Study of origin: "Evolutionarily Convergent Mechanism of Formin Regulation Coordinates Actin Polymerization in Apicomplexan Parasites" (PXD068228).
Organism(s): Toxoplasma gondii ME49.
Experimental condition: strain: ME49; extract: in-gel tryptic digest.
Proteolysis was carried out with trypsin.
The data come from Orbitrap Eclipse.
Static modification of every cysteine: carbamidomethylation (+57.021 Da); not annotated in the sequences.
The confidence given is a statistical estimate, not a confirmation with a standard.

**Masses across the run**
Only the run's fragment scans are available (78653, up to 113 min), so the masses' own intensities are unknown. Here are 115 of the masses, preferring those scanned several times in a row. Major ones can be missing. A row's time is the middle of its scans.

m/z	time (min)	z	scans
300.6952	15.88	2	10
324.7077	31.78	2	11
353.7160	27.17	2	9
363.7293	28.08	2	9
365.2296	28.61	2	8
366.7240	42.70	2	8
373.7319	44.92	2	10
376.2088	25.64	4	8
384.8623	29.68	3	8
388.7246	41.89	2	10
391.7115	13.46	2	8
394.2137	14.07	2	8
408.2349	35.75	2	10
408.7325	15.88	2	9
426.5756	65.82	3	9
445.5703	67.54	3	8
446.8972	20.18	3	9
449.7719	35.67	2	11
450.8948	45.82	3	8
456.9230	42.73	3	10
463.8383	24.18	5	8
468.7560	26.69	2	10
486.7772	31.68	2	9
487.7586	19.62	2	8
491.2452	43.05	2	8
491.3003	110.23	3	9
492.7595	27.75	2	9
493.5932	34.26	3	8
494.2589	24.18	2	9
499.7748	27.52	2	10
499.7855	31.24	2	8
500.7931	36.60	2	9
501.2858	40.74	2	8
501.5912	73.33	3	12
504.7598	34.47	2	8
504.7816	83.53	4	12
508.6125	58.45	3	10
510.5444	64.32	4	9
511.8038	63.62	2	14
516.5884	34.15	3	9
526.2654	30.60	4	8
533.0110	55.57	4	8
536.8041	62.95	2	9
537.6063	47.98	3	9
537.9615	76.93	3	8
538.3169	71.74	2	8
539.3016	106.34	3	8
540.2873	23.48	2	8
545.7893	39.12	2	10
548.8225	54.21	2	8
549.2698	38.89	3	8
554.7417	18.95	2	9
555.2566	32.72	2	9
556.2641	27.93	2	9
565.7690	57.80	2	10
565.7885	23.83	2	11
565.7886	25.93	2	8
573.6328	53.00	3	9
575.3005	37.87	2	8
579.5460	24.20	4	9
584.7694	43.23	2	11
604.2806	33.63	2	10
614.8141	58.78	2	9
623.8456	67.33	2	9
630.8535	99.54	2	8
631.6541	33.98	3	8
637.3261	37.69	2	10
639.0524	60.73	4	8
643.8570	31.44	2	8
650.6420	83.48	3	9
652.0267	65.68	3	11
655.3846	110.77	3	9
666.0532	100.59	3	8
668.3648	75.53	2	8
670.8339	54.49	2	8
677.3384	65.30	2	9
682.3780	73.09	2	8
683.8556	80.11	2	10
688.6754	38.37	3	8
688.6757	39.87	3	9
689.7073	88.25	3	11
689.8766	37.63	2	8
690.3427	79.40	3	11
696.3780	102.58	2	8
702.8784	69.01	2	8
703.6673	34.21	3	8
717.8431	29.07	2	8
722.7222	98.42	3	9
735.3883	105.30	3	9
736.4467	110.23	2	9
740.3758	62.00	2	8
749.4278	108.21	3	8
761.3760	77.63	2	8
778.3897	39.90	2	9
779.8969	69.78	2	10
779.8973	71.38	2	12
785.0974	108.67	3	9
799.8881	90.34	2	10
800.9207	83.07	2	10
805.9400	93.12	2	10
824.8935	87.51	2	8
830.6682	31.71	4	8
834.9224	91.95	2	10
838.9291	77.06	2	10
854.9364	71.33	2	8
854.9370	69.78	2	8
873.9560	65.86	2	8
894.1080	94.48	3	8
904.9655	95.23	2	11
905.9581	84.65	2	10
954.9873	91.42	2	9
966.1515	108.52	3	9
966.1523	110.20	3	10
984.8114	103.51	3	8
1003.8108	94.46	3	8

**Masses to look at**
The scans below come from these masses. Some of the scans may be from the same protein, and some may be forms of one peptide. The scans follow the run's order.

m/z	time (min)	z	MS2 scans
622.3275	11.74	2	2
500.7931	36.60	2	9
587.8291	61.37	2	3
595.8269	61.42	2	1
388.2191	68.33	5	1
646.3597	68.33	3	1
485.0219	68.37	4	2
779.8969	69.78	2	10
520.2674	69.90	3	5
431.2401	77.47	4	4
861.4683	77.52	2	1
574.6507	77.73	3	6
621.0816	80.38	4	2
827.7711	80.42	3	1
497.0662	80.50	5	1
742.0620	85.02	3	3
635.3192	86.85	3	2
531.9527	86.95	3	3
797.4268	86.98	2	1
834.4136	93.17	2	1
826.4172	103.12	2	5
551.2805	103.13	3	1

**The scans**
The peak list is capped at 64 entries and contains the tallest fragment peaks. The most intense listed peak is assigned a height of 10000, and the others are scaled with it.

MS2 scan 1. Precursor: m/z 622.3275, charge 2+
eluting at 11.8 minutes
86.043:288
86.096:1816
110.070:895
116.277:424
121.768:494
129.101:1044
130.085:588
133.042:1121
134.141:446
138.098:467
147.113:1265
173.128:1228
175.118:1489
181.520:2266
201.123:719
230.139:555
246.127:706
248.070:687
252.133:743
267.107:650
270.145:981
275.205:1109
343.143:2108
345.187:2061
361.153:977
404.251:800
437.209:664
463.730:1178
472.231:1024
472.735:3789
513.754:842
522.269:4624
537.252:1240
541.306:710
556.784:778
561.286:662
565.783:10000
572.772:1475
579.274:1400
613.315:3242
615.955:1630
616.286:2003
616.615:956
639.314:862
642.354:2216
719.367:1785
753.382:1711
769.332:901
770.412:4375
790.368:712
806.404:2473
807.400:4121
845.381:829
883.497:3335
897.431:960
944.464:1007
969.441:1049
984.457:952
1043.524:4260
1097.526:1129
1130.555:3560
Peptide: ISCIQTHEKK
Confidence: high
Labelled peaks:
m/z 86.096: imm(L/I)
m/z 110.070: imm(H)
m/z 129.101: y1-H2O
m/z 130.085: y1-NH3
m/z 133.042: imm(C(cam))
m/z 147.113: y1
m/z 173.128: a2
m/z 201.123: b2
m/z 248.070: internal SC
m/z 267.107: internal HE
m/z 275.205: y2
m/z 343.143: b3-H2O
m/z 361.153: b3
m/z 404.251: y3
m/z 513.754: y8-NH3^2
m/z 522.269: y8^2
m/z 541.306: y4
m/z 565.783: y9^2
m/z 613.315: precursor-H2O^2
m/z 642.354: y5
m/z 753.382: y6-NH3
m/z 770.412: y6
m/z 883.497: y7
m/z 969.441: b8
m/z 1043.524: y8
m/z 1097.526: b9
m/z 1130.555: y9

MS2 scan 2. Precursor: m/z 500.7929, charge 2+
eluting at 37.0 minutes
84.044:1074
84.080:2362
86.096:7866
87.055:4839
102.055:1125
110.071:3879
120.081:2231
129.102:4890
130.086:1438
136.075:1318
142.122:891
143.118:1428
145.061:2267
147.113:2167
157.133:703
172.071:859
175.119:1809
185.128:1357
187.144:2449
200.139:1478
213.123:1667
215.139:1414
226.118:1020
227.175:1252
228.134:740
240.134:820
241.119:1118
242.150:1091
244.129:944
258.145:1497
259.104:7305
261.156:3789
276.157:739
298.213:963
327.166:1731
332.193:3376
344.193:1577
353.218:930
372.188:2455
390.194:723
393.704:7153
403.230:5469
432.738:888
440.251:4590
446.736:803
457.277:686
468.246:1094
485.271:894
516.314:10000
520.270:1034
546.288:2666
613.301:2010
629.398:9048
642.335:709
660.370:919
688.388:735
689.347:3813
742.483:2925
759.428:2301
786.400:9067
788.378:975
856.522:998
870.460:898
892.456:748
Peptide: SGNLLLAANK
Confidence: high
Labelled peaks:
m/z 84.080: imm(K-NH3)
m/z 86.096: imm(L/I)
m/z 87.055: imm(N)
m/z 129.102: y1-H2O
m/z 130.086: y1-NH3
m/z 145.061: b2
m/z 147.113: y1
m/z 157.133: internal LA-CO
m/z 172.071: internal GN
m/z 185.128: internal LA
m/z 200.139: internal NL-CO
m/z 227.175: internal LL
m/z 228.134: internal NL
m/z 244.129: y2-NH3
m/z 259.104: b3
m/z 261.156: y2
m/z 298.213: internal LLA
m/z 332.193: y3
m/z 344.193: a4
m/z 372.188: b4
m/z 403.230: y4
m/z 457.277: y9^2
m/z 468.246: b5-NH3
m/z 485.271: b5
m/z 516.314: y5
m/z 629.398: y6
m/z 742.483: y7
m/z 856.522: y8

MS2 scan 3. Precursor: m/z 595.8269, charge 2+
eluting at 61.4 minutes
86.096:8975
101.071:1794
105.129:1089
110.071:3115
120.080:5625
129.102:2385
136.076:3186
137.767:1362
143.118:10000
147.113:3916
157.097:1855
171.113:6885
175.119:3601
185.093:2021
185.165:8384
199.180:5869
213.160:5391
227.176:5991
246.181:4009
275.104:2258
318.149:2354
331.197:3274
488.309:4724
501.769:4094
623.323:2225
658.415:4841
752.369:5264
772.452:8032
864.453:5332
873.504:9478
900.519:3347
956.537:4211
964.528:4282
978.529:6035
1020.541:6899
Peptide: AVM[Oxidation]TNGLLEVK
Confidence: high
Labelled peaks:
m/z 86.096: imm(L/I)
m/z 129.102: y1-H2O
m/z 143.118: a2
m/z 147.113: y1
m/z 171.113: b2
m/z 199.180: internal LL-CO
m/z 227.176: internal LL
m/z 246.181: y2
m/z 318.149: b3
m/z 488.309: y4
m/z 501.769: y9-H2O^2
m/z 658.415: y6
m/z 772.452: y7
m/z 873.504: y8
m/z 956.537: y9-CH4SO
m/z 1020.541: y9

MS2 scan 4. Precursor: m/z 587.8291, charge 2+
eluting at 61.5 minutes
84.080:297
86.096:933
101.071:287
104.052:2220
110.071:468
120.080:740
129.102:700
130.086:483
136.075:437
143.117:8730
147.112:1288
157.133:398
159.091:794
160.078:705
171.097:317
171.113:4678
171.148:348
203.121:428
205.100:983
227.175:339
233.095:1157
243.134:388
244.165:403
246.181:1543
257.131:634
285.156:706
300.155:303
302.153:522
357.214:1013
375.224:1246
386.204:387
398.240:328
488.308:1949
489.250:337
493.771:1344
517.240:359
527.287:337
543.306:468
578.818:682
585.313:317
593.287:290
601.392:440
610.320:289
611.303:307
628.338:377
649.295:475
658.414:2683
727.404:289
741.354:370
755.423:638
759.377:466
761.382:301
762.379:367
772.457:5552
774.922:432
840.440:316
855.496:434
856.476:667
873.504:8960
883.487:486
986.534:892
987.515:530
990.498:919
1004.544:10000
Relative to scan 3, this peptide measures about 16.00 Da lighter. The peaks in common include scan 3's b2, y1, y2, y4, y6, y7 and y8. Shifted by that mass: scan 3's b3 to 302.153, y9 to 1004.544.
Peptide: AVMTNGLLEVK
Confidence: high
Labelled peaks:
m/z 84.080: imm(K-NH3)
m/z 86.096: imm(L/I)
m/z 104.052: imm(M)
m/z 129.102: y1-H2O
m/z 130.086: y1-NH3
m/z 143.117: a2
m/z 147.112: y1
m/z 171.113: b2
m/z 205.100: internal MT-CO
m/z 227.175: internal LL
m/z 233.095: internal MT
m/z 243.134: internal LE
m/z 246.181: y2
m/z 285.156: internal NGL
m/z 302.153: b3
m/z 357.214: y3-H2O
m/z 375.224: y3
m/z 386.204: internal TNGL
m/z 398.240: internal NGLL
m/z 488.308: y4
m/z 489.250: a5
m/z 493.771: y9-H2O^2
m/z 517.240: b5
m/z 543.306: y10-H2O^2
m/z 578.818: precursor-H2O^2
m/z 601.392: y5
m/z 658.414: y6
m/z 755.423: y7-NH3
m/z 772.457: y7
m/z 855.496: y8-H2O
m/z 856.476: y8-NH3
m/z 873.504: y8
m/z 986.534: y9-H2O
m/z 987.515: y9-NH3
m/z 1004.544: y9

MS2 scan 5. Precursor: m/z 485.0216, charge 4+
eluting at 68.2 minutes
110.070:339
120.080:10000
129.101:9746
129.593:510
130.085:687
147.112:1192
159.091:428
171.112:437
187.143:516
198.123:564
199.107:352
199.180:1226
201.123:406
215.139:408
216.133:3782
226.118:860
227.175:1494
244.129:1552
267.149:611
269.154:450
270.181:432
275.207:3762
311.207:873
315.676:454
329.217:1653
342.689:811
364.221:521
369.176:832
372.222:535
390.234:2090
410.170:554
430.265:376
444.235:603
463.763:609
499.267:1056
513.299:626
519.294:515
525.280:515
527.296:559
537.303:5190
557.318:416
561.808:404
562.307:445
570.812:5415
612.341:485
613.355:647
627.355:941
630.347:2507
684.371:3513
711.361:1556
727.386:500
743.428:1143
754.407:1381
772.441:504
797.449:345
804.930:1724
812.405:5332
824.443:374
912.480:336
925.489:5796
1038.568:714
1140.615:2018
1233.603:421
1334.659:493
Peptide: SKITWRPGVDIFFDKK
Confidence: high
Labelled peaks:
m/z 120.080: imm(F)
m/z 129.101: y1-H2O
m/z 129.593: y2-NH3^2
m/z 130.085: y1-NH3
m/z 147.112: y1
m/z 159.091: imm(W)
m/z 187.143: internal IT-CO
m/z 198.123: b2-H2O
m/z 199.107: b2-NH3
m/z 215.139: internal IT
m/z 216.133: b2
m/z 244.129: internal DK
m/z 269.154: y4^2
m/z 275.207: y2
m/z 311.207: b3-H2O
m/z 329.217: b3
m/z 342.689: y5^2
m/z 369.176: internal PGVD
m/z 372.222: y3-H2O
m/z 390.234: y3
m/z 410.170: internal FFD
m/z 430.265: b4
m/z 444.235: internal TWR
m/z 463.763: b8^2
m/z 513.299: b9^2
m/z 519.294: y4-H2O
m/z 537.303: y4
m/z 557.318: internal ITWR
m/z 561.808: b10-H2O^2
m/z 562.307: b10-H2O^2 M+1
m/z 570.812: b10^2
m/z 627.355: b11^2
m/z 684.371: y5
m/z 754.407: y12^2
m/z 772.441: b6
m/z 797.449: y6
m/z 804.930: y13^2
m/z 912.480: y7
m/z 1140.615: b10

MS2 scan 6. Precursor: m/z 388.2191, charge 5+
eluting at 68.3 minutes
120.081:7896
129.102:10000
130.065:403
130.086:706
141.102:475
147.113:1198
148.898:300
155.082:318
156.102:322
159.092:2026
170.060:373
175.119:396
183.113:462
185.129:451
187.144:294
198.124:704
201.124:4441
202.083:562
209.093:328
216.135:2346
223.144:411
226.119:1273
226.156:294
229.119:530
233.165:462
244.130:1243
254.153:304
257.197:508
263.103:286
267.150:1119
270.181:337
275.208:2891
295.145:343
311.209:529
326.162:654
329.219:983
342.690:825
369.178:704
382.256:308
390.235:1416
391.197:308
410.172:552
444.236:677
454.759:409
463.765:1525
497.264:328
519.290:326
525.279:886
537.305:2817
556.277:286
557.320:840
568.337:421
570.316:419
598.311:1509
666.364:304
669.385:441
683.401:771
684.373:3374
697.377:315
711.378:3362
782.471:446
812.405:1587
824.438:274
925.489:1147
Same neutral mass as scan 5, in a different charge state and at about the same time. Recurring here: that scan's b3, b8^2, y1, y2, y3, y4, y5 and y5^2.
Peptide: SKITWRPGVDIFFDKK
Confidence: high
Labelled peaks:
m/z 120.081: imm(F)
m/z 129.102: y1-H2O
m/z 130.086: y1-NH3
m/z 147.113: y1
m/z 155.082: internal PG
m/z 159.092: imm(W)
m/z 198.124: b2-H2O
m/z 201.124: internal DI-CO
m/z 216.135: b2
m/z 229.119: internal DI
m/z 244.130: internal DK
m/z 254.153: internal PGV
m/z 257.197: y2-H2O
m/z 263.103: internal FD
m/z 267.150: internal FF-CO
m/z 275.208: y2
m/z 295.145: internal FF
m/z 311.209: b3-H2O
m/z 329.219: b3
m/z 342.690: y5^2
m/z 369.178: internal PGVD
m/z 390.235: y3
m/z 391.197: internal FDK
m/z 410.172: internal FFD
m/z 444.236: internal TWR
m/z 454.759: b8-H2O^2
m/z 463.765: b8^2
m/z 497.264: internal WRPG
m/z 519.290: y4-H2O
m/z 537.305: y4
m/z 557.320: internal ITWR
m/z 666.364: y5-H2O
m/z 684.373: y5

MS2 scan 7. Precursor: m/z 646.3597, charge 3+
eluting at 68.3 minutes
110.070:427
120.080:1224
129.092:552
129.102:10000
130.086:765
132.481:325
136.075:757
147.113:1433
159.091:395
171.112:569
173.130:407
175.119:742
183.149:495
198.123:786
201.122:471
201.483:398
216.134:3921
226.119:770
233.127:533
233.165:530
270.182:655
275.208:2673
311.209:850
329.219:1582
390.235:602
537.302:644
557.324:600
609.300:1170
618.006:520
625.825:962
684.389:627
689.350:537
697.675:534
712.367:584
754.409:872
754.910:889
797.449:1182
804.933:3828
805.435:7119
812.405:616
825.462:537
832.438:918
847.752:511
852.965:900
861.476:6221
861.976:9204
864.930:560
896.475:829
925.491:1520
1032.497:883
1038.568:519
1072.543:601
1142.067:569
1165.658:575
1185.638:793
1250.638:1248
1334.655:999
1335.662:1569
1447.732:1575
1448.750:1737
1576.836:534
Same neutral mass as scan 5, at another charge and at about the same time. Recurring here: that scan's b3, y1, y2, y3, y4, y6, y12^2 and y13^2.
Peptide: SKITWRPGVDIFFDKK
Confidence: high
Labelled peaks:
m/z 120.080: imm(F)
m/z 129.102: y1-H2O
m/z 130.086: y1-NH3
m/z 147.113: y1
m/z 159.091: imm(W)
m/z 198.123: b2-H2O
m/z 216.134: b2
m/z 275.208: y2
m/z 311.209: b3-H2O
m/z 329.219: b3
m/z 390.235: y3
m/z 537.302: y4
m/z 557.324: internal ITWR
m/z 754.409: y12^2
m/z 754.910: y12^2 M+1
m/z 797.449: y6
m/z 804.933: y13^2
m/z 805.435: y13^2 M+1
m/z 852.965: y14-NH3^2
m/z 861.476: y14^2
m/z 861.976: y14^2 M+1

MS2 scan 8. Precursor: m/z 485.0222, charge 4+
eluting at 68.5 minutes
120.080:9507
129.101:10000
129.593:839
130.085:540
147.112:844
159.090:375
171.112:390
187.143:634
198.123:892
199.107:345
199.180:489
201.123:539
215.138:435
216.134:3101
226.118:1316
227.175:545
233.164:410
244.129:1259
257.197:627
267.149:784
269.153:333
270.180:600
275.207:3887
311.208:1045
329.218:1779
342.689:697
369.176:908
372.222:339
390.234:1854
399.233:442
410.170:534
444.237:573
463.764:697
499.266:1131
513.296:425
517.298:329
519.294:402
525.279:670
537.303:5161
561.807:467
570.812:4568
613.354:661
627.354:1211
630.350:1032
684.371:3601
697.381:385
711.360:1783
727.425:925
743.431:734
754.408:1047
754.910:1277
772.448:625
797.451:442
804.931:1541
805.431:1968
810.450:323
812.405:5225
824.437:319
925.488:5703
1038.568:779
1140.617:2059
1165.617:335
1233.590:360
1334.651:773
The same neutral mass as scan 6, in a different charge state and at about the same time. Shared peaks include that scan's b3, b8^2, y1, y2, y3, y4, y5 and y5^2.
Peptide: SKITWRPGVDIFFDKK
Confidence: high
Labelled peaks:
m/z 120.080: imm(F)
m/z 129.101: y1-H2O
m/z 129.593: y2-NH3^2
m/z 130.085: y1-NH3
m/z 147.112: y1
m/z 159.090: imm(W)
m/z 187.143: internal IT-CO
m/z 198.123: b2-H2O
m/z 199.107: b2-NH3
m/z 215.138: internal IT
m/z 216.134: b2
m/z 244.129: internal DK
m/z 257.197: y2-H2O
m/z 269.153: y4^2
m/z 275.207: y2
m/z 311.208: b3-H2O
m/z 329.218: b3
m/z 342.689: y5^2
m/z 369.176: internal PGVD
m/z 372.222: y3-H2O
m/z 390.234: y3
m/z 399.233: y6^2
m/z 410.170: internal FFD
m/z 444.237: internal TWR
m/z 463.764: b8^2
m/z 513.296: b9^2
m/z 519.294: y4-H2O
m/z 537.303: y4
m/z 561.807: b10-H2O^2
m/z 570.812: b10^2
m/z 627.354: b11^2
m/z 684.371: y5
m/z 754.408: y12^2
m/z 754.910: y12^2 M+1
m/z 772.448: b6
m/z 797.451: y6
m/z 804.931: y13^2
m/z 805.431: y13^2 M+1
m/z 1140.617: b10
m/z 1165.617: y10

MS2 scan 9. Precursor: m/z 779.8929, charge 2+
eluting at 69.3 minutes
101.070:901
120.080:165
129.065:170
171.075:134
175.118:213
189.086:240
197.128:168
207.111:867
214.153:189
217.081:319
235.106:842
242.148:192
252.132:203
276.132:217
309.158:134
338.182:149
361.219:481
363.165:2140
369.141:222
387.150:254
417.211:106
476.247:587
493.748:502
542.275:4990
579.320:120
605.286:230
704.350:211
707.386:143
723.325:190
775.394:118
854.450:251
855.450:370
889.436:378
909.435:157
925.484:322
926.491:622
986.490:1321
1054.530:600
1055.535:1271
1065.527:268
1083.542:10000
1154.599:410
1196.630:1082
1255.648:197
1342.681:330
Peptide: SFQLPPNAVEDSVR
Confidence: fairly high
Labelled peaks:
m/z 101.070: imm(Q)
m/z 120.080: imm(F)
m/z 175.118: y1
m/z 207.111: a2
m/z 214.153: internal QL-CO
m/z 235.106: b2
m/z 242.148: internal QL
m/z 276.132: internal FQ
m/z 309.158: internal PPN
m/z 361.219: y3
m/z 363.165: b3
m/z 476.247: b4
m/z 493.748: y9^2
m/z 542.275: y10^2
m/z 605.286: y5
m/z 704.350: y6
m/z 775.394: y7
m/z 889.436: y8
m/z 986.490: y9
m/z 1065.527: b10-H2O
m/z 1083.542: b10
m/z 1196.630: y11
Looks chimeric with: SESTVEAFQQIYR/2 at m/z 779.38, with b2 217.081, y2 338.182, y4 579.320, y5 707.386, y6 854.450, y7 925.484, y8 1054.530

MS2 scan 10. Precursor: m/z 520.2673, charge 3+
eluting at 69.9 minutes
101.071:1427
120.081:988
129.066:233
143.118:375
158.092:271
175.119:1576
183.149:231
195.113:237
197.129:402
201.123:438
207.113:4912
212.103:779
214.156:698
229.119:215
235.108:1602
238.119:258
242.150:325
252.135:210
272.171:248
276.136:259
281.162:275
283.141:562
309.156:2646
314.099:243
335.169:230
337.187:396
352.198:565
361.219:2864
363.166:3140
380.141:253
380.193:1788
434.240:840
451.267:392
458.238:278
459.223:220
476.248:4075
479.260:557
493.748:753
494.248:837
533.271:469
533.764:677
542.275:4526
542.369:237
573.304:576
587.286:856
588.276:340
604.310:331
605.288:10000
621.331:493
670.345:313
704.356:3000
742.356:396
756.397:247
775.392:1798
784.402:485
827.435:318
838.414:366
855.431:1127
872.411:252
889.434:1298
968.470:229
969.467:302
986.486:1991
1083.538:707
Same neutral mass as scan 9, in a different charge state. The peaks in common include that scan's y3, y5, y6, y7, y8, y9, y9^2 and y10^2.
Peptide: SFQLPPNAVEDSVR
Confidence: high
Labelled peaks:
m/z 101.071: imm(Q)
m/z 120.081: imm(F)
m/z 158.092: y1-NH3
m/z 175.119: y1
m/z 195.113: internal PP
m/z 201.123: internal VE-CO
m/z 207.113: a2
m/z 212.103: internal PN
m/z 214.156: internal QL-CO
m/z 229.119: internal VE
m/z 235.108: b2
m/z 242.150: internal QL
m/z 276.136: internal FQ
m/z 283.141: internal PNA
m/z 309.156: internal PPN
m/z 335.169: a3
m/z 361.219: y3
m/z 363.166: b3
m/z 380.193: internal PPNA
m/z 458.238: b4-H2O
m/z 459.223: b4-NH3
m/z 476.248: b4
m/z 479.260: internal PPNAV
m/z 493.748: y9^2
m/z 494.248: y9^2 M+1
m/z 533.271: y10-H2O^2
m/z 533.764: y10-NH3^2
m/z 542.275: y10^2
m/z 573.304: b5
m/z 587.286: y5-H2O
m/z 605.288: y5
m/z 670.345: b6
m/z 704.356: y6
m/z 775.392: y7
m/z 784.402: b7
m/z 827.435: a8
m/z 838.414: b8-NH3
m/z 855.431: b8
m/z 872.411: y8-NH3
m/z 889.434: y8
m/z 968.470: y9-H2O
m/z 969.467: y9-NH3
m/z 986.486: y9
m/z 1083.538: b10

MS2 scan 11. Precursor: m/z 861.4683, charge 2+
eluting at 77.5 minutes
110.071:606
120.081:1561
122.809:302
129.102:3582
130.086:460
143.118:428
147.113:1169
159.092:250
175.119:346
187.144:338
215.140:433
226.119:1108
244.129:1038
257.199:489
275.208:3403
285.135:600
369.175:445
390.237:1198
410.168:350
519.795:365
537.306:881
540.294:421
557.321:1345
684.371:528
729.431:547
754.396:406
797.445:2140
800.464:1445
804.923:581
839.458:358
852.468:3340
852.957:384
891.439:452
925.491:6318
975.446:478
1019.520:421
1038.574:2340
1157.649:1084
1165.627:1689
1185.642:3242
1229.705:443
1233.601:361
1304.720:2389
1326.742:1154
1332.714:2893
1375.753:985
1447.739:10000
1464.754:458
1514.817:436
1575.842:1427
Compared with scan 7, the neutral mass is about 215.14 Da lighter. Recurring here: scan 7's y1, y2, y3 and y4.
Peptide: ITWRPGVDIFFDKK
Confidence: fairly high
Labelled peaks:
m/z 120.081: imm(F)
m/z 129.102: y1-H2O
m/z 130.086: y1-NH3
m/z 147.113: y1
m/z 159.092: imm(W)
m/z 187.144: a2
m/z 215.140: b2
m/z 244.129: internal DK
m/z 257.199: y2-H2O
m/z 275.208: y2
m/z 369.175: internal PGVD
m/z 390.237: y3
m/z 519.795: b9^2
m/z 537.306: y4
m/z 540.294: b4-NH3
m/z 557.321: b4
m/z 684.371: y5
m/z 852.468: precursor-H2O^2
m/z 852.957: precursor-NH3^2
m/z 925.491: b8
m/z 1038.574: b9
m/z 1157.649: a10
m/z 1165.627: y10
m/z 1185.642: b10
m/z 1304.720: a11
m/z 1332.714: b11
m/z 1447.739: b12
m/z 1575.842: b13

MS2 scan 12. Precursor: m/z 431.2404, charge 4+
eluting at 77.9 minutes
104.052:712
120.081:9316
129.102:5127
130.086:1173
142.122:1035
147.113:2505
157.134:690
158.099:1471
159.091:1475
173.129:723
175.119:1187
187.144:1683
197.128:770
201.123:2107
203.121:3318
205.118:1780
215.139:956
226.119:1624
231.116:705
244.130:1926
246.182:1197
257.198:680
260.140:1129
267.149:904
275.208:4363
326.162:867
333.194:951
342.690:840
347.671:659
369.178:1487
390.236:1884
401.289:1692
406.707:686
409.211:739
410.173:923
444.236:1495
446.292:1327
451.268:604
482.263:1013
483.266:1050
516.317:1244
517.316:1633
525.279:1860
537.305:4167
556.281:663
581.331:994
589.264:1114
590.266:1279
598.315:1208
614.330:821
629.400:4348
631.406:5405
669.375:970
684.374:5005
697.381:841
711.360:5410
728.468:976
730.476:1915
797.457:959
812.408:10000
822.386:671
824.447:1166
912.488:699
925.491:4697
The same neutral mass as scan 11, in a different charge state and at about the same time. Recurring here: that scan's b2, b8, y1, y2, y3, y4 and y5.
Peptide: ITWRPGVDIFFDKK
Confidence: high
Labelled peaks:
m/z 120.081: imm(F)
m/z 129.102: y1-H2O
m/z 130.086: y1-NH3
m/z 147.113: y1
m/z 159.091: imm(W)
m/z 187.144: a2
m/z 197.128: b2-H2O
m/z 215.139: b2
m/z 257.198: y2-H2O
m/z 275.208: y2
m/z 342.690: y5^2
m/z 369.178: internal PGVD
m/z 390.236: y3
m/z 410.173: internal FFD
m/z 444.236: internal TWR
m/z 482.263: internal PGVDI
m/z 537.305: y4
m/z 684.374: y5
m/z 797.457: y6
m/z 912.488: y7
m/z 925.491: b8
Looks chimeric with: MVLDLLR/2 at m/z 430.26, with y1 175.119, b2 231.116, y3 401.289, y4 516.317, y5 629.400, y6 728.468

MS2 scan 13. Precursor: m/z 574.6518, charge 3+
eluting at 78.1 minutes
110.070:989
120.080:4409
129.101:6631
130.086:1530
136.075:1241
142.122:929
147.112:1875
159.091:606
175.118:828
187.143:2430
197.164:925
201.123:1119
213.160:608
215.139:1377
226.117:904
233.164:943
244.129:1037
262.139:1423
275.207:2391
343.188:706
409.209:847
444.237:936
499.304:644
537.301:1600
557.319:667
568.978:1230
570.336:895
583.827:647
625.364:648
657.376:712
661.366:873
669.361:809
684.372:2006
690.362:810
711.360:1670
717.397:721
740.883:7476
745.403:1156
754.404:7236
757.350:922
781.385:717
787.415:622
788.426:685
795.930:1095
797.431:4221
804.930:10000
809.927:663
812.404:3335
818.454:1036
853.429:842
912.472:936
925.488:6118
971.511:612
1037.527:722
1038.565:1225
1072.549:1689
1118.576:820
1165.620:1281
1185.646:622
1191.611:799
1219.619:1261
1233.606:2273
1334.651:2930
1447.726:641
The same neutral mass as scan 12, in a different charge state and at about the same time. Shared peaks include that scan's b2, b8, y1, y2, y4, y5 and y7.
Peptide: ITWRPGVDIFFDKK
Confidence: high
Labelled peaks:
m/z 120.080: imm(F)
m/z 129.101: y1-H2O
m/z 130.086: y1-NH3
m/z 147.112: y1
m/z 159.091: imm(W)
m/z 187.143: a2
m/z 215.139: b2
m/z 244.129: internal DK
m/z 275.207: y2
m/z 343.188: internal WR
m/z 444.237: internal TWR
m/z 537.301: y4
m/z 557.319: b4
m/z 568.978: precursor-NH3^3
m/z 661.366: y11^2
m/z 684.372: y5
m/z 745.403: y12-H2O^2
m/z 754.404: y12^2
m/z 788.426: b13^2
m/z 795.930: y13-H2O^2
m/z 804.930: y13^2
m/z 912.472: y7
m/z 925.488: b8
m/z 1038.565: b9
m/z 1165.620: y10
m/z 1185.646: b10
m/z 1447.726: b12

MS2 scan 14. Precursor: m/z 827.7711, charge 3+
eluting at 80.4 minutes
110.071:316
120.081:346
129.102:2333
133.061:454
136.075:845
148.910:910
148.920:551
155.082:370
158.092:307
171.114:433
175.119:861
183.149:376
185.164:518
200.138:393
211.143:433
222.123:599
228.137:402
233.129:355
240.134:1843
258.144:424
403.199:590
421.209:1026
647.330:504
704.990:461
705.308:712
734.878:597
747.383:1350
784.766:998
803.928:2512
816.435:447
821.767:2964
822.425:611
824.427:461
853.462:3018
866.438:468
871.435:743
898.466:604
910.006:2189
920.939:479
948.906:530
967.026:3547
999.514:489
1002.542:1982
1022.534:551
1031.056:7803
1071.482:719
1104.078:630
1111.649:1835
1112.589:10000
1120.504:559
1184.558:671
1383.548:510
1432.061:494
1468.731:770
Peptide: EKYGANLVLSIHERPTGFFFR
Confidence: high
Labelled peaks:
m/z 110.071: imm(H)
m/z 120.081: imm(F)
m/z 136.075: imm(Y)
m/z 158.092: y1-NH3
m/z 175.119: y1
m/z 240.134: b2-H2O
m/z 258.144: b2
m/z 403.199: b3-H2O
m/z 421.209: b3
m/z 647.330: y10^2
m/z 747.383: y12^2
m/z 803.928: y13^2
m/z 821.767: precursor-H2O^3
m/z 853.462: y14^2
m/z 910.006: y15^2
m/z 967.026: y16^2
m/z 1002.542: y17^2
m/z 1022.534: y18-NH3^2
m/z 1031.056: y18^2
m/z 1104.078: y19-NH3^2
m/z 1112.589: y19^2

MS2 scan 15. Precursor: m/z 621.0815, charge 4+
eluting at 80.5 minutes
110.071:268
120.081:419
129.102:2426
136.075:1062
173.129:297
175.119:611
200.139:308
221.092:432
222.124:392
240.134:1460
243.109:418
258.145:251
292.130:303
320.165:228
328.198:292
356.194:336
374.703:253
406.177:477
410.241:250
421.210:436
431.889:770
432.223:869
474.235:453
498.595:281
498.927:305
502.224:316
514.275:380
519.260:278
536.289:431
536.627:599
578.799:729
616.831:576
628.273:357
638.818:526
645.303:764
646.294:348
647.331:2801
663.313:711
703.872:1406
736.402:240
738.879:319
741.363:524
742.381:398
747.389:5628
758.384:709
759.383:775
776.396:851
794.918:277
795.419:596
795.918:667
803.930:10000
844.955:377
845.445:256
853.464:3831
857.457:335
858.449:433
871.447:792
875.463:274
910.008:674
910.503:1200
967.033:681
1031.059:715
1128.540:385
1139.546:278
Same neutral mass as scan 14, in a different charge state and at about the same time. Recurring here: that scan's y1, y10^2, y12^2, y13^2, y14^2, y15^2, y16^2 and y18^2.
Peptide: EKYGANLVLSIHERPTGFFFR
Confidence: high
Labelled peaks:
m/z 110.071: imm(H)
m/z 120.081: imm(F)
m/z 136.075: imm(Y)
m/z 175.119: y1
m/z 221.092: internal YG
m/z 240.134: b2-H2O
m/z 243.109: internal GAN
m/z 258.145: b2
m/z 292.130: internal YGA
m/z 356.194: internal GANL
m/z 421.210: b3
m/z 431.889: y10^3
m/z 432.223: y10^3 M+1
m/z 498.595: y12^3
m/z 498.927: y12^3 M+1
m/z 514.275: y8^2
m/z 536.289: y13^3
m/z 536.627: y13^3 M+1
m/z 578.799: y9^2
m/z 616.831: precursor-NH3^4
m/z 638.818: y10-NH3^2
m/z 645.303: b6-H2O
m/z 647.331: y10^2
m/z 663.313: b6
m/z 703.872: y11^2
m/z 738.879: y12-NH3^2
m/z 747.389: y12^2
m/z 758.384: b7-H2O
m/z 776.396: b7
m/z 794.918: y13-H2O^2
m/z 795.419: y13-NH3^2
m/z 795.918: y13-NH3^2 M+1
m/z 803.930: y13^2
m/z 844.955: y14-NH3^2
m/z 853.464: y14^2
m/z 857.457: b8-H2O
m/z 871.447: y7
m/z 875.463: b8
m/z 910.008: y15^2
m/z 910.503: y15^2 M+1
m/z 967.033: y16^2
m/z 1031.059: y18^2

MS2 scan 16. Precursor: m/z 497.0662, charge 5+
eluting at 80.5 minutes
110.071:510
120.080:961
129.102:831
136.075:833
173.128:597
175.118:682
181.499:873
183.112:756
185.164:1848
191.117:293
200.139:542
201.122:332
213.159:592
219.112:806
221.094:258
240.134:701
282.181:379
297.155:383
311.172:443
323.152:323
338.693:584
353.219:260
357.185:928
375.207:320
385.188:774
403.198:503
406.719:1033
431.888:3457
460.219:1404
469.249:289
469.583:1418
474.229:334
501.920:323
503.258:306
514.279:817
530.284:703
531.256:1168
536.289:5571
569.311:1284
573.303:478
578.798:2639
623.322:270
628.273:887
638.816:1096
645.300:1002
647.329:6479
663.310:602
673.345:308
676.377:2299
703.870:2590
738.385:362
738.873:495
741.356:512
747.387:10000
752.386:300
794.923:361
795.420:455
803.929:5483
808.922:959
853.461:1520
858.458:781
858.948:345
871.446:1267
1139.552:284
The same neutral mass as scan 15, in a different charge state and at about the same time. The peaks in common include scan 15's y9^2, y10^2, y10^3, y11^2, y12^2, y13^2, y13^3 and y14^2.
Peptide: EKYGANLVLSIHERPTGFFFR
Confidence: high
Labelled peaks:
m/z 110.071: imm(H)
m/z 120.080: imm(F)
m/z 136.075: imm(Y)
m/z 173.128: internal LS-CO
m/z 175.118: y1
m/z 183.112: internal LS-H2O
m/z 185.164: internal LV-CO
m/z 201.122: internal LS
m/z 213.159: internal LV
m/z 221.094: internal YG
m/z 240.134: b2-H2O
m/z 323.152: b6-H2O^2
m/z 403.198: b3-H2O
m/z 431.888: y10^3
m/z 460.219: b4-H2O
m/z 469.583: y11^3
m/z 514.279: y8^2
m/z 531.256: b5-H2O
m/z 536.289: y13^3
m/z 569.311: y14^3
m/z 578.798: y9^2
m/z 638.816: y10-NH3^2
m/z 645.300: b6-H2O
m/z 647.329: y10^2
m/z 663.310: b6
m/z 673.345: y5
m/z 703.870: y11^2
m/z 738.385: y12-H2O^2
m/z 738.873: y12-NH3^2
m/z 747.387: y12^2
m/z 794.923: y13-H2O^2
m/z 795.420: y13-NH3^2
m/z 803.929: y13^2
m/z 853.461: y14^2
m/z 871.446: y7

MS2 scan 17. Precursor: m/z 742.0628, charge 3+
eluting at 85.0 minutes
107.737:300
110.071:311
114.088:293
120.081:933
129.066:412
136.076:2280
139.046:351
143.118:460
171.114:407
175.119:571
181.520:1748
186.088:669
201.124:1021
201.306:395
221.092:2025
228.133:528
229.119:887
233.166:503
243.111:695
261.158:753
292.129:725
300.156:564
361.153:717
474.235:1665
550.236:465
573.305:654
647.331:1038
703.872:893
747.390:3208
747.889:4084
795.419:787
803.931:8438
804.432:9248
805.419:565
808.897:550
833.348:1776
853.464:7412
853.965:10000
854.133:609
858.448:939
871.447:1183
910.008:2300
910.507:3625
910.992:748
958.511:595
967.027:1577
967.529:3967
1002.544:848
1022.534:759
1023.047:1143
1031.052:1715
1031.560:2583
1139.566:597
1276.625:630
Relative to scan 14, this peptide measures about 257.12 Da lighter. The peaks in common include that scan's y10^2, y12^2, y13^2, y14^2, y15^2, y16^2, y17^2 and y18^2.
Peptide: YGANLVLSIHERPTGFFFR
Confidence: high
Labelled peaks:
m/z 110.071: imm(H)
m/z 120.081: imm(F)
m/z 129.066: internal GA
m/z 136.076: imm(Y)
m/z 175.119: y1
m/z 186.088: internal AN
m/z 201.124: internal LS
m/z 221.092: b2
m/z 228.133: internal NL
m/z 243.111: internal GAN
m/z 292.129: b3
m/z 300.156: y4-NH3^2
m/z 647.331: y10^2
m/z 703.872: y11^2
m/z 747.390: y12^2
m/z 747.889: y12^2 M+1
m/z 795.419: y13-NH3^2
m/z 803.931: y13^2
m/z 804.432: y13^2 M+1
m/z 853.464: y14^2
m/z 853.965: y14^2 M+1
m/z 871.447: y7
m/z 910.008: y15^2
m/z 910.507: y15^2 M+1
m/z 958.511: y16-NH3^2
m/z 967.027: y16^2
m/z 1002.544: y17^2
m/z 1022.534: y18-NH3^2
m/z 1031.052: y18^2
m/z 1031.560: y18^2 M+1
m/z 1139.566: y9-NH3
m/z 1276.625: y10-NH3

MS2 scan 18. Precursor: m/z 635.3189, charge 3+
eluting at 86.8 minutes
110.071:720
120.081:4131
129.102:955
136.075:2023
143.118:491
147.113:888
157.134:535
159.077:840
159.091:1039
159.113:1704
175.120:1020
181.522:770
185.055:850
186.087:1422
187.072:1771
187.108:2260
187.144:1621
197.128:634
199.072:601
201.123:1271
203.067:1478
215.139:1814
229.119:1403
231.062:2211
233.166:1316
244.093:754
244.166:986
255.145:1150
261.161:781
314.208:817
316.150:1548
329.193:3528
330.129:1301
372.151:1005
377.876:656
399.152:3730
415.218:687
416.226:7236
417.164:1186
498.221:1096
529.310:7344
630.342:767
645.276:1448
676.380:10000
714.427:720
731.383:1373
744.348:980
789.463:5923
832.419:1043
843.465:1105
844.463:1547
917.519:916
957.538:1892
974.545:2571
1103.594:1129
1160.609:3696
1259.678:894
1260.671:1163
Peptide: DDVSVEVGEGQLFISGPR
Confidence: high
Labelled peaks:
m/z 120.081: imm(F)
m/z 159.077: internal GE-CO
m/z 159.113: internal VS-CO
m/z 175.120: y1
m/z 186.087: internal GQ
m/z 187.072: internal GE
m/z 187.108: internal VS
m/z 201.123: internal IS
m/z 203.067: a2
m/z 229.119: internal VE
m/z 231.062: b2
m/z 233.166: internal LF-CO
m/z 244.093: internal GEG
m/z 255.145: y2-NH3
m/z 261.161: internal LF
m/z 316.150: internal SVE
m/z 329.193: y3
m/z 330.129: b3
m/z 372.151: internal GEGQ
m/z 399.152: b4-H2O
m/z 415.218: internal VSVE
m/z 416.226: y4
m/z 417.164: b4
m/z 498.221: b5-H2O
m/z 529.310: y5
m/z 630.342: y12^2
m/z 645.276: b6
m/z 676.380: y6
m/z 744.348: b7
m/z 789.463: y7
m/z 917.519: y8
m/z 974.545: y9
m/z 1103.594: y10
m/z 1160.609: y11
m/z 1259.678: y12
m/z 1260.671: y12 M+1

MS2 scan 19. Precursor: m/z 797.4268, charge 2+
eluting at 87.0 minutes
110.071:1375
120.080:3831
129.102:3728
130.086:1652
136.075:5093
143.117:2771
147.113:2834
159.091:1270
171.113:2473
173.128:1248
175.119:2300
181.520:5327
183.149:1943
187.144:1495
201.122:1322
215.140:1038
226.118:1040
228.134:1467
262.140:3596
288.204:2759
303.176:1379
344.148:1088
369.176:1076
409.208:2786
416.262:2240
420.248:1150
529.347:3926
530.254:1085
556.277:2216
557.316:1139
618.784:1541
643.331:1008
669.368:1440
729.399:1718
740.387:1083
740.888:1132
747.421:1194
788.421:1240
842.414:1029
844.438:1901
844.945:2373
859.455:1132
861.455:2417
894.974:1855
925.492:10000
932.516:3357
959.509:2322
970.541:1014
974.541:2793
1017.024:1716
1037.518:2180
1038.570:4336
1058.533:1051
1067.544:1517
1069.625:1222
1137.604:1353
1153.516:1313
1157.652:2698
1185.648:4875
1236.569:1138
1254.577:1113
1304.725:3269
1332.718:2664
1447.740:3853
Against scan 11, the neutral mass is about 128.08 Da lighter. Shared peaks include scan 11's b2, b4, b8, b9, b10, b11, b12 and y1. Shifted by that mass: scan 11's y5 to 556.277 (y4 here).
Peptide: ITWRPGVDIFFDK
Confidence: high
Labelled peaks:
m/z 120.080: imm(F)
m/z 129.102: y1-H2O
m/z 130.086: y1-NH3
m/z 147.113: y1
m/z 159.091: imm(W)
m/z 187.144: a2
m/z 215.140: b2
m/z 262.140: y2
m/z 369.176: internal PGVD
m/z 409.208: y3
m/z 556.277: y4
m/z 557.316: b4
m/z 669.368: y5
m/z 740.888: y12^2
m/z 788.421: precursor-H2O^2
m/z 925.492: b8
m/z 1037.518: y9
m/z 1038.570: b9
m/z 1157.652: a10
m/z 1185.648: b10
m/z 1304.725: a11
m/z 1332.718: b11
m/z 1447.740: b12

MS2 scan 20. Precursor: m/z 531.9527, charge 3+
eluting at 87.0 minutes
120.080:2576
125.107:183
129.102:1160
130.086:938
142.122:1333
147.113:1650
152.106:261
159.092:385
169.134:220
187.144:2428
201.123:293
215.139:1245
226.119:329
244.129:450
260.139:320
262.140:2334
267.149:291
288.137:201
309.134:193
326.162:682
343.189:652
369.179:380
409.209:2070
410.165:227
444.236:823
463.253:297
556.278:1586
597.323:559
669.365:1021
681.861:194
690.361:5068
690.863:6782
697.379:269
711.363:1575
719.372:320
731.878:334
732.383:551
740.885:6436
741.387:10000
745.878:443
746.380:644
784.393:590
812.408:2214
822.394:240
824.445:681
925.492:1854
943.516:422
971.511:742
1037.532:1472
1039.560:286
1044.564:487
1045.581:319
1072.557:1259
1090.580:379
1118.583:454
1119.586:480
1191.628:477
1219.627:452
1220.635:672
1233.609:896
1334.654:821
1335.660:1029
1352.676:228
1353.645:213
The same neutral mass as scan 19, at another charge and at about the same time. The peaks in common include that scan's b8, y1, y2, y3, y4, y5, y9 and y12^2.
Peptide: ITWRPGVDIFFDK
Confidence: high
Labelled peaks:
m/z 120.080: imm(F)
m/z 129.102: y1-H2O
m/z 130.086: y1-NH3
m/z 147.113: y1
m/z 159.092: imm(W)
m/z 187.144: a2
m/z 215.139: b2
m/z 244.129: y2-H2O
m/z 260.139: internal TW-CO
m/z 262.140: y2
m/z 288.137: internal TW
m/z 343.189: internal WR
m/z 369.179: internal PGVD
m/z 409.209: y3
m/z 444.236: internal TWR
m/z 463.253: b8^2
m/z 556.278: y4
m/z 597.323: y10^2
m/z 669.365: y5
m/z 690.361: y11^2
m/z 690.863: y11^2 M+1
m/z 731.878: y12-H2O^2
m/z 732.383: y12-H2O^2 M+1
m/z 740.885: y12^2
m/z 741.387: y12^2 M+1
m/z 784.393: y6
m/z 925.492: b8
m/z 1037.532: y9

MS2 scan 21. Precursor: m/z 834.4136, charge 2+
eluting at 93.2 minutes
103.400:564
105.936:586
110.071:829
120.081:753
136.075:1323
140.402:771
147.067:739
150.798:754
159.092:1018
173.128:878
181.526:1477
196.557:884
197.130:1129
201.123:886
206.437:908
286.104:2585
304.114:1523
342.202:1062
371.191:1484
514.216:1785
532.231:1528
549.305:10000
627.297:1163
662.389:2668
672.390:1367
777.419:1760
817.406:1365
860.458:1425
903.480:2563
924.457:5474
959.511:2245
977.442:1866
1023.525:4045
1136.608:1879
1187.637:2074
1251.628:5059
Peptide: ESSIDLVM[Oxidation]DLPGFTK
Confidence: high
Labelled peaks:
m/z 120.081: imm(F)
m/z 173.128: internal SI-CO
m/z 201.123: internal SI
m/z 286.104: b3-H2O
m/z 304.114: b3
m/z 342.202: internal IDL
m/z 514.216: b5-H2O
m/z 532.231: b5
m/z 549.305: y5
m/z 627.297: b6-H2O
m/z 662.389: y6
m/z 777.419: y7
m/z 860.458: y8-CH4SO
m/z 924.457: y8
m/z 1023.525: y9
m/z 1136.608: y10
m/z 1187.637: y11-CH4SO
m/z 1251.628: y11

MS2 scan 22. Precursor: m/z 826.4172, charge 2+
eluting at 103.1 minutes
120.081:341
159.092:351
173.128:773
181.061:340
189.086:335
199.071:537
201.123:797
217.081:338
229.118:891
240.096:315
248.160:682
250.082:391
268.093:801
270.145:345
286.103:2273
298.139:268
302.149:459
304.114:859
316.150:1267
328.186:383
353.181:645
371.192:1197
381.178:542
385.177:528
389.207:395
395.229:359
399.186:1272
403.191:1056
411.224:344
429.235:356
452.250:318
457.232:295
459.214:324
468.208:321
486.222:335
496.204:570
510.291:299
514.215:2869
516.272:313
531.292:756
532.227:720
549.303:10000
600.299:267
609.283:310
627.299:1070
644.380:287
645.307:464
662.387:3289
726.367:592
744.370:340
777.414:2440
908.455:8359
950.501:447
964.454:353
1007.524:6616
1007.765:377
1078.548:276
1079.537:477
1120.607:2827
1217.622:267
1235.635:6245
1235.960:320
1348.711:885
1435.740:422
Compared with scan 21, the neutral mass is about 15.99 Da lighter. Recurring here: scan 21's b3, b5, y5, y6 and y7. Moved by the same mass: that scan's y8 to 908.455, y9 to 1007.524, y10 to 1120.607, y11 to 1235.635.
Peptide: ESSIDLVMDLPGFTK
Confidence: high
Labelled peaks:
m/z 120.081: imm(F)
m/z 173.128: internal SI-CO
m/z 189.086: a2
m/z 199.071: b2-H2O
m/z 201.123: internal SI
m/z 217.081: b2
m/z 229.118: internal ID
m/z 248.160: y2
m/z 286.103: b3-H2O
m/z 298.139: internal SID-H2O
m/z 302.149: internal PGF
m/z 304.114: b3
m/z 316.150: internal SID
m/z 328.186: internal DLV
m/z 389.207: y7^2
m/z 395.229: y3
m/z 399.186: b4-H2O
m/z 429.235: internal SIDL
m/z 452.250: y4
m/z 514.215: b5-H2O
m/z 531.292: y5-H2O
m/z 532.227: b5
m/z 549.303: y5
m/z 627.299: b6-H2O
m/z 644.380: y6-H2O
m/z 645.307: b6
m/z 662.387: y6
m/z 726.367: b7-H2O
m/z 744.370: b7
m/z 777.414: y7
m/z 908.455: y8
m/z 1007.524: y9
m/z 1120.607: y10
m/z 1217.622: y11-H2O
m/z 1235.635: y11
m/z 1348.711: y12
m/z 1435.740: y13

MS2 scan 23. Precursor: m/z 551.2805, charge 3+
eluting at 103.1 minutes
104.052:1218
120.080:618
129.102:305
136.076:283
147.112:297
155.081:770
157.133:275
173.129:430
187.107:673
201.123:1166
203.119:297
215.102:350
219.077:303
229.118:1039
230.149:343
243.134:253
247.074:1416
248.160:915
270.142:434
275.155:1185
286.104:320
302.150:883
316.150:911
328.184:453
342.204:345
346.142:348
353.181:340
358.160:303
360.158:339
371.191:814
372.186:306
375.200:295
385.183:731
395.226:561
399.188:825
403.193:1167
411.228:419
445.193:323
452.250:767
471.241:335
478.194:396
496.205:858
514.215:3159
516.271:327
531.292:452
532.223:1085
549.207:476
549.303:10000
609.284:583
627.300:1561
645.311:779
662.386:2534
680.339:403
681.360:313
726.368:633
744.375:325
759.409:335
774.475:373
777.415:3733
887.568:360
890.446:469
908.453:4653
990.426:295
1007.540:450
Same neutral mass as scan 22, in a different charge state and at about the same time. Recurring here: that scan's b7, y2, y3, y4, y5, y6, y7 and y8.
Peptide: ESSIDLVMDLPGFTK
Confidence: high
Labelled peaks:
m/z 104.052: imm(M)
m/z 120.080: imm(F)
m/z 129.102: y1-H2O
m/z 147.112: y1
m/z 155.081: internal PG
m/z 173.129: internal SI-CO
m/z 201.123: internal SI
m/z 219.077: internal MD-CO
m/z 229.118: internal ID
m/z 230.149: y2-H2O
m/z 247.074: internal MD
m/z 248.160: y2
m/z 275.155: y5^2
m/z 286.104: b3-H2O
m/z 302.150: internal PGF
m/z 316.150: internal SID
m/z 328.184: internal DLV
m/z 342.204: internal IDL
m/z 346.142: internal VMD
m/z 360.158: internal MDL
m/z 395.226: y3
m/z 399.188: b4-H2O
m/z 452.250: y4
m/z 514.215: b5-H2O
m/z 531.292: y5-H2O
m/z 532.223: b5
m/z 549.303: y5
m/z 627.300: b6-H2O
m/z 645.311: b6
m/z 662.386: y6
m/z 726.368: b7-H2O
m/z 744.375: b7
m/z 759.409: y7-H2O
m/z 777.415: y7
m/z 890.446: y8-H2O
m/z 908.453: y8

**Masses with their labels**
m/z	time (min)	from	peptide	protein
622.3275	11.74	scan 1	ISCIQTHEKK	Heat shock protein (S8FZ33)
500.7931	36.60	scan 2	SGNLLLAANK	Heat shock protein (S8FZ33)
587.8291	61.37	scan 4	AVMTNGLLEVK	Heat shock protein (S8FZ33)
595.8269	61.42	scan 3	AVM[Oxidation]TNGLLEVK	Heat shock protein (S8FZ33)
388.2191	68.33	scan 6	SKITWRPGVDIFFDKK	Heat shock protein (S8FZ33)
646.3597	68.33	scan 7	SKITWRPGVDIFFDKK	Heat shock protein (S8FZ33)
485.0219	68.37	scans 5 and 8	SKITWRPGVDIFFDKK	Heat shock protein (S8FZ33)
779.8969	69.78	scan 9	SFQLPPNAVEDSVR	Heat shock protein (S8FZ33)
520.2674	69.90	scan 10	SFQLPPNAVEDSVR	Heat shock protein (S8FZ33)
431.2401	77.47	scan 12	ITWRPGVDIFFDKK	Heat shock protein (S8FZ33)
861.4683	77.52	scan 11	ITWRPGVDIFFDKK	Heat shock protein (S8FZ33)
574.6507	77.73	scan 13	ITWRPGVDIFFDKK	Heat shock protein (S8FZ33)
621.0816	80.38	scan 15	EKYGANLVLSIHERPTGFFFR	Heat shock protein (S8FZ33)
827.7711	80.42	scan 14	EKYGANLVLSIHERPTGFFFR	Heat shock protein (S8FZ33)
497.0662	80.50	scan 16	EKYGANLVLSIHERPTGFFFR	Heat shock protein (S8FZ33)
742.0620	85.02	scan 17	YGANLVLSIHERPTGFFFR	Heat shock protein (S8FZ33)
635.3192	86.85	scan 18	DDVSVEVGEGQLFISGPR	Heat shock protein (S8FZ33)
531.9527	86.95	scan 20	ITWRPGVDIFFDK	Heat shock protein (S8FZ33)
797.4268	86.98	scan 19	ITWRPGVDIFFDK	Heat shock protein (S8FZ33)
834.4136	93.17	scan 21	ESSIDLVM[Oxidation]DLPGFTK	Heat shock protein (S8FZ33)
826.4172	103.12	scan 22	ESSIDLVMDLPGFTK	Heat shock protein (S8FZ33)
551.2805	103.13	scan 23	ESSIDLVMDLPGFTK	Heat shock protein (S8FZ33)

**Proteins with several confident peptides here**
- Scans 1, 2, 3, 4, 5, 6, 7, 8, 9, 10, 11, 12, 13, 14, 15, 16, 17, 18, 19, 20, 21, 22 and 23: 11 peptides of Heat shock protein (TGME49_324600, S8FZ33). These scans cover residues 43-52, 64-112 and 119-174 of its 192 residues.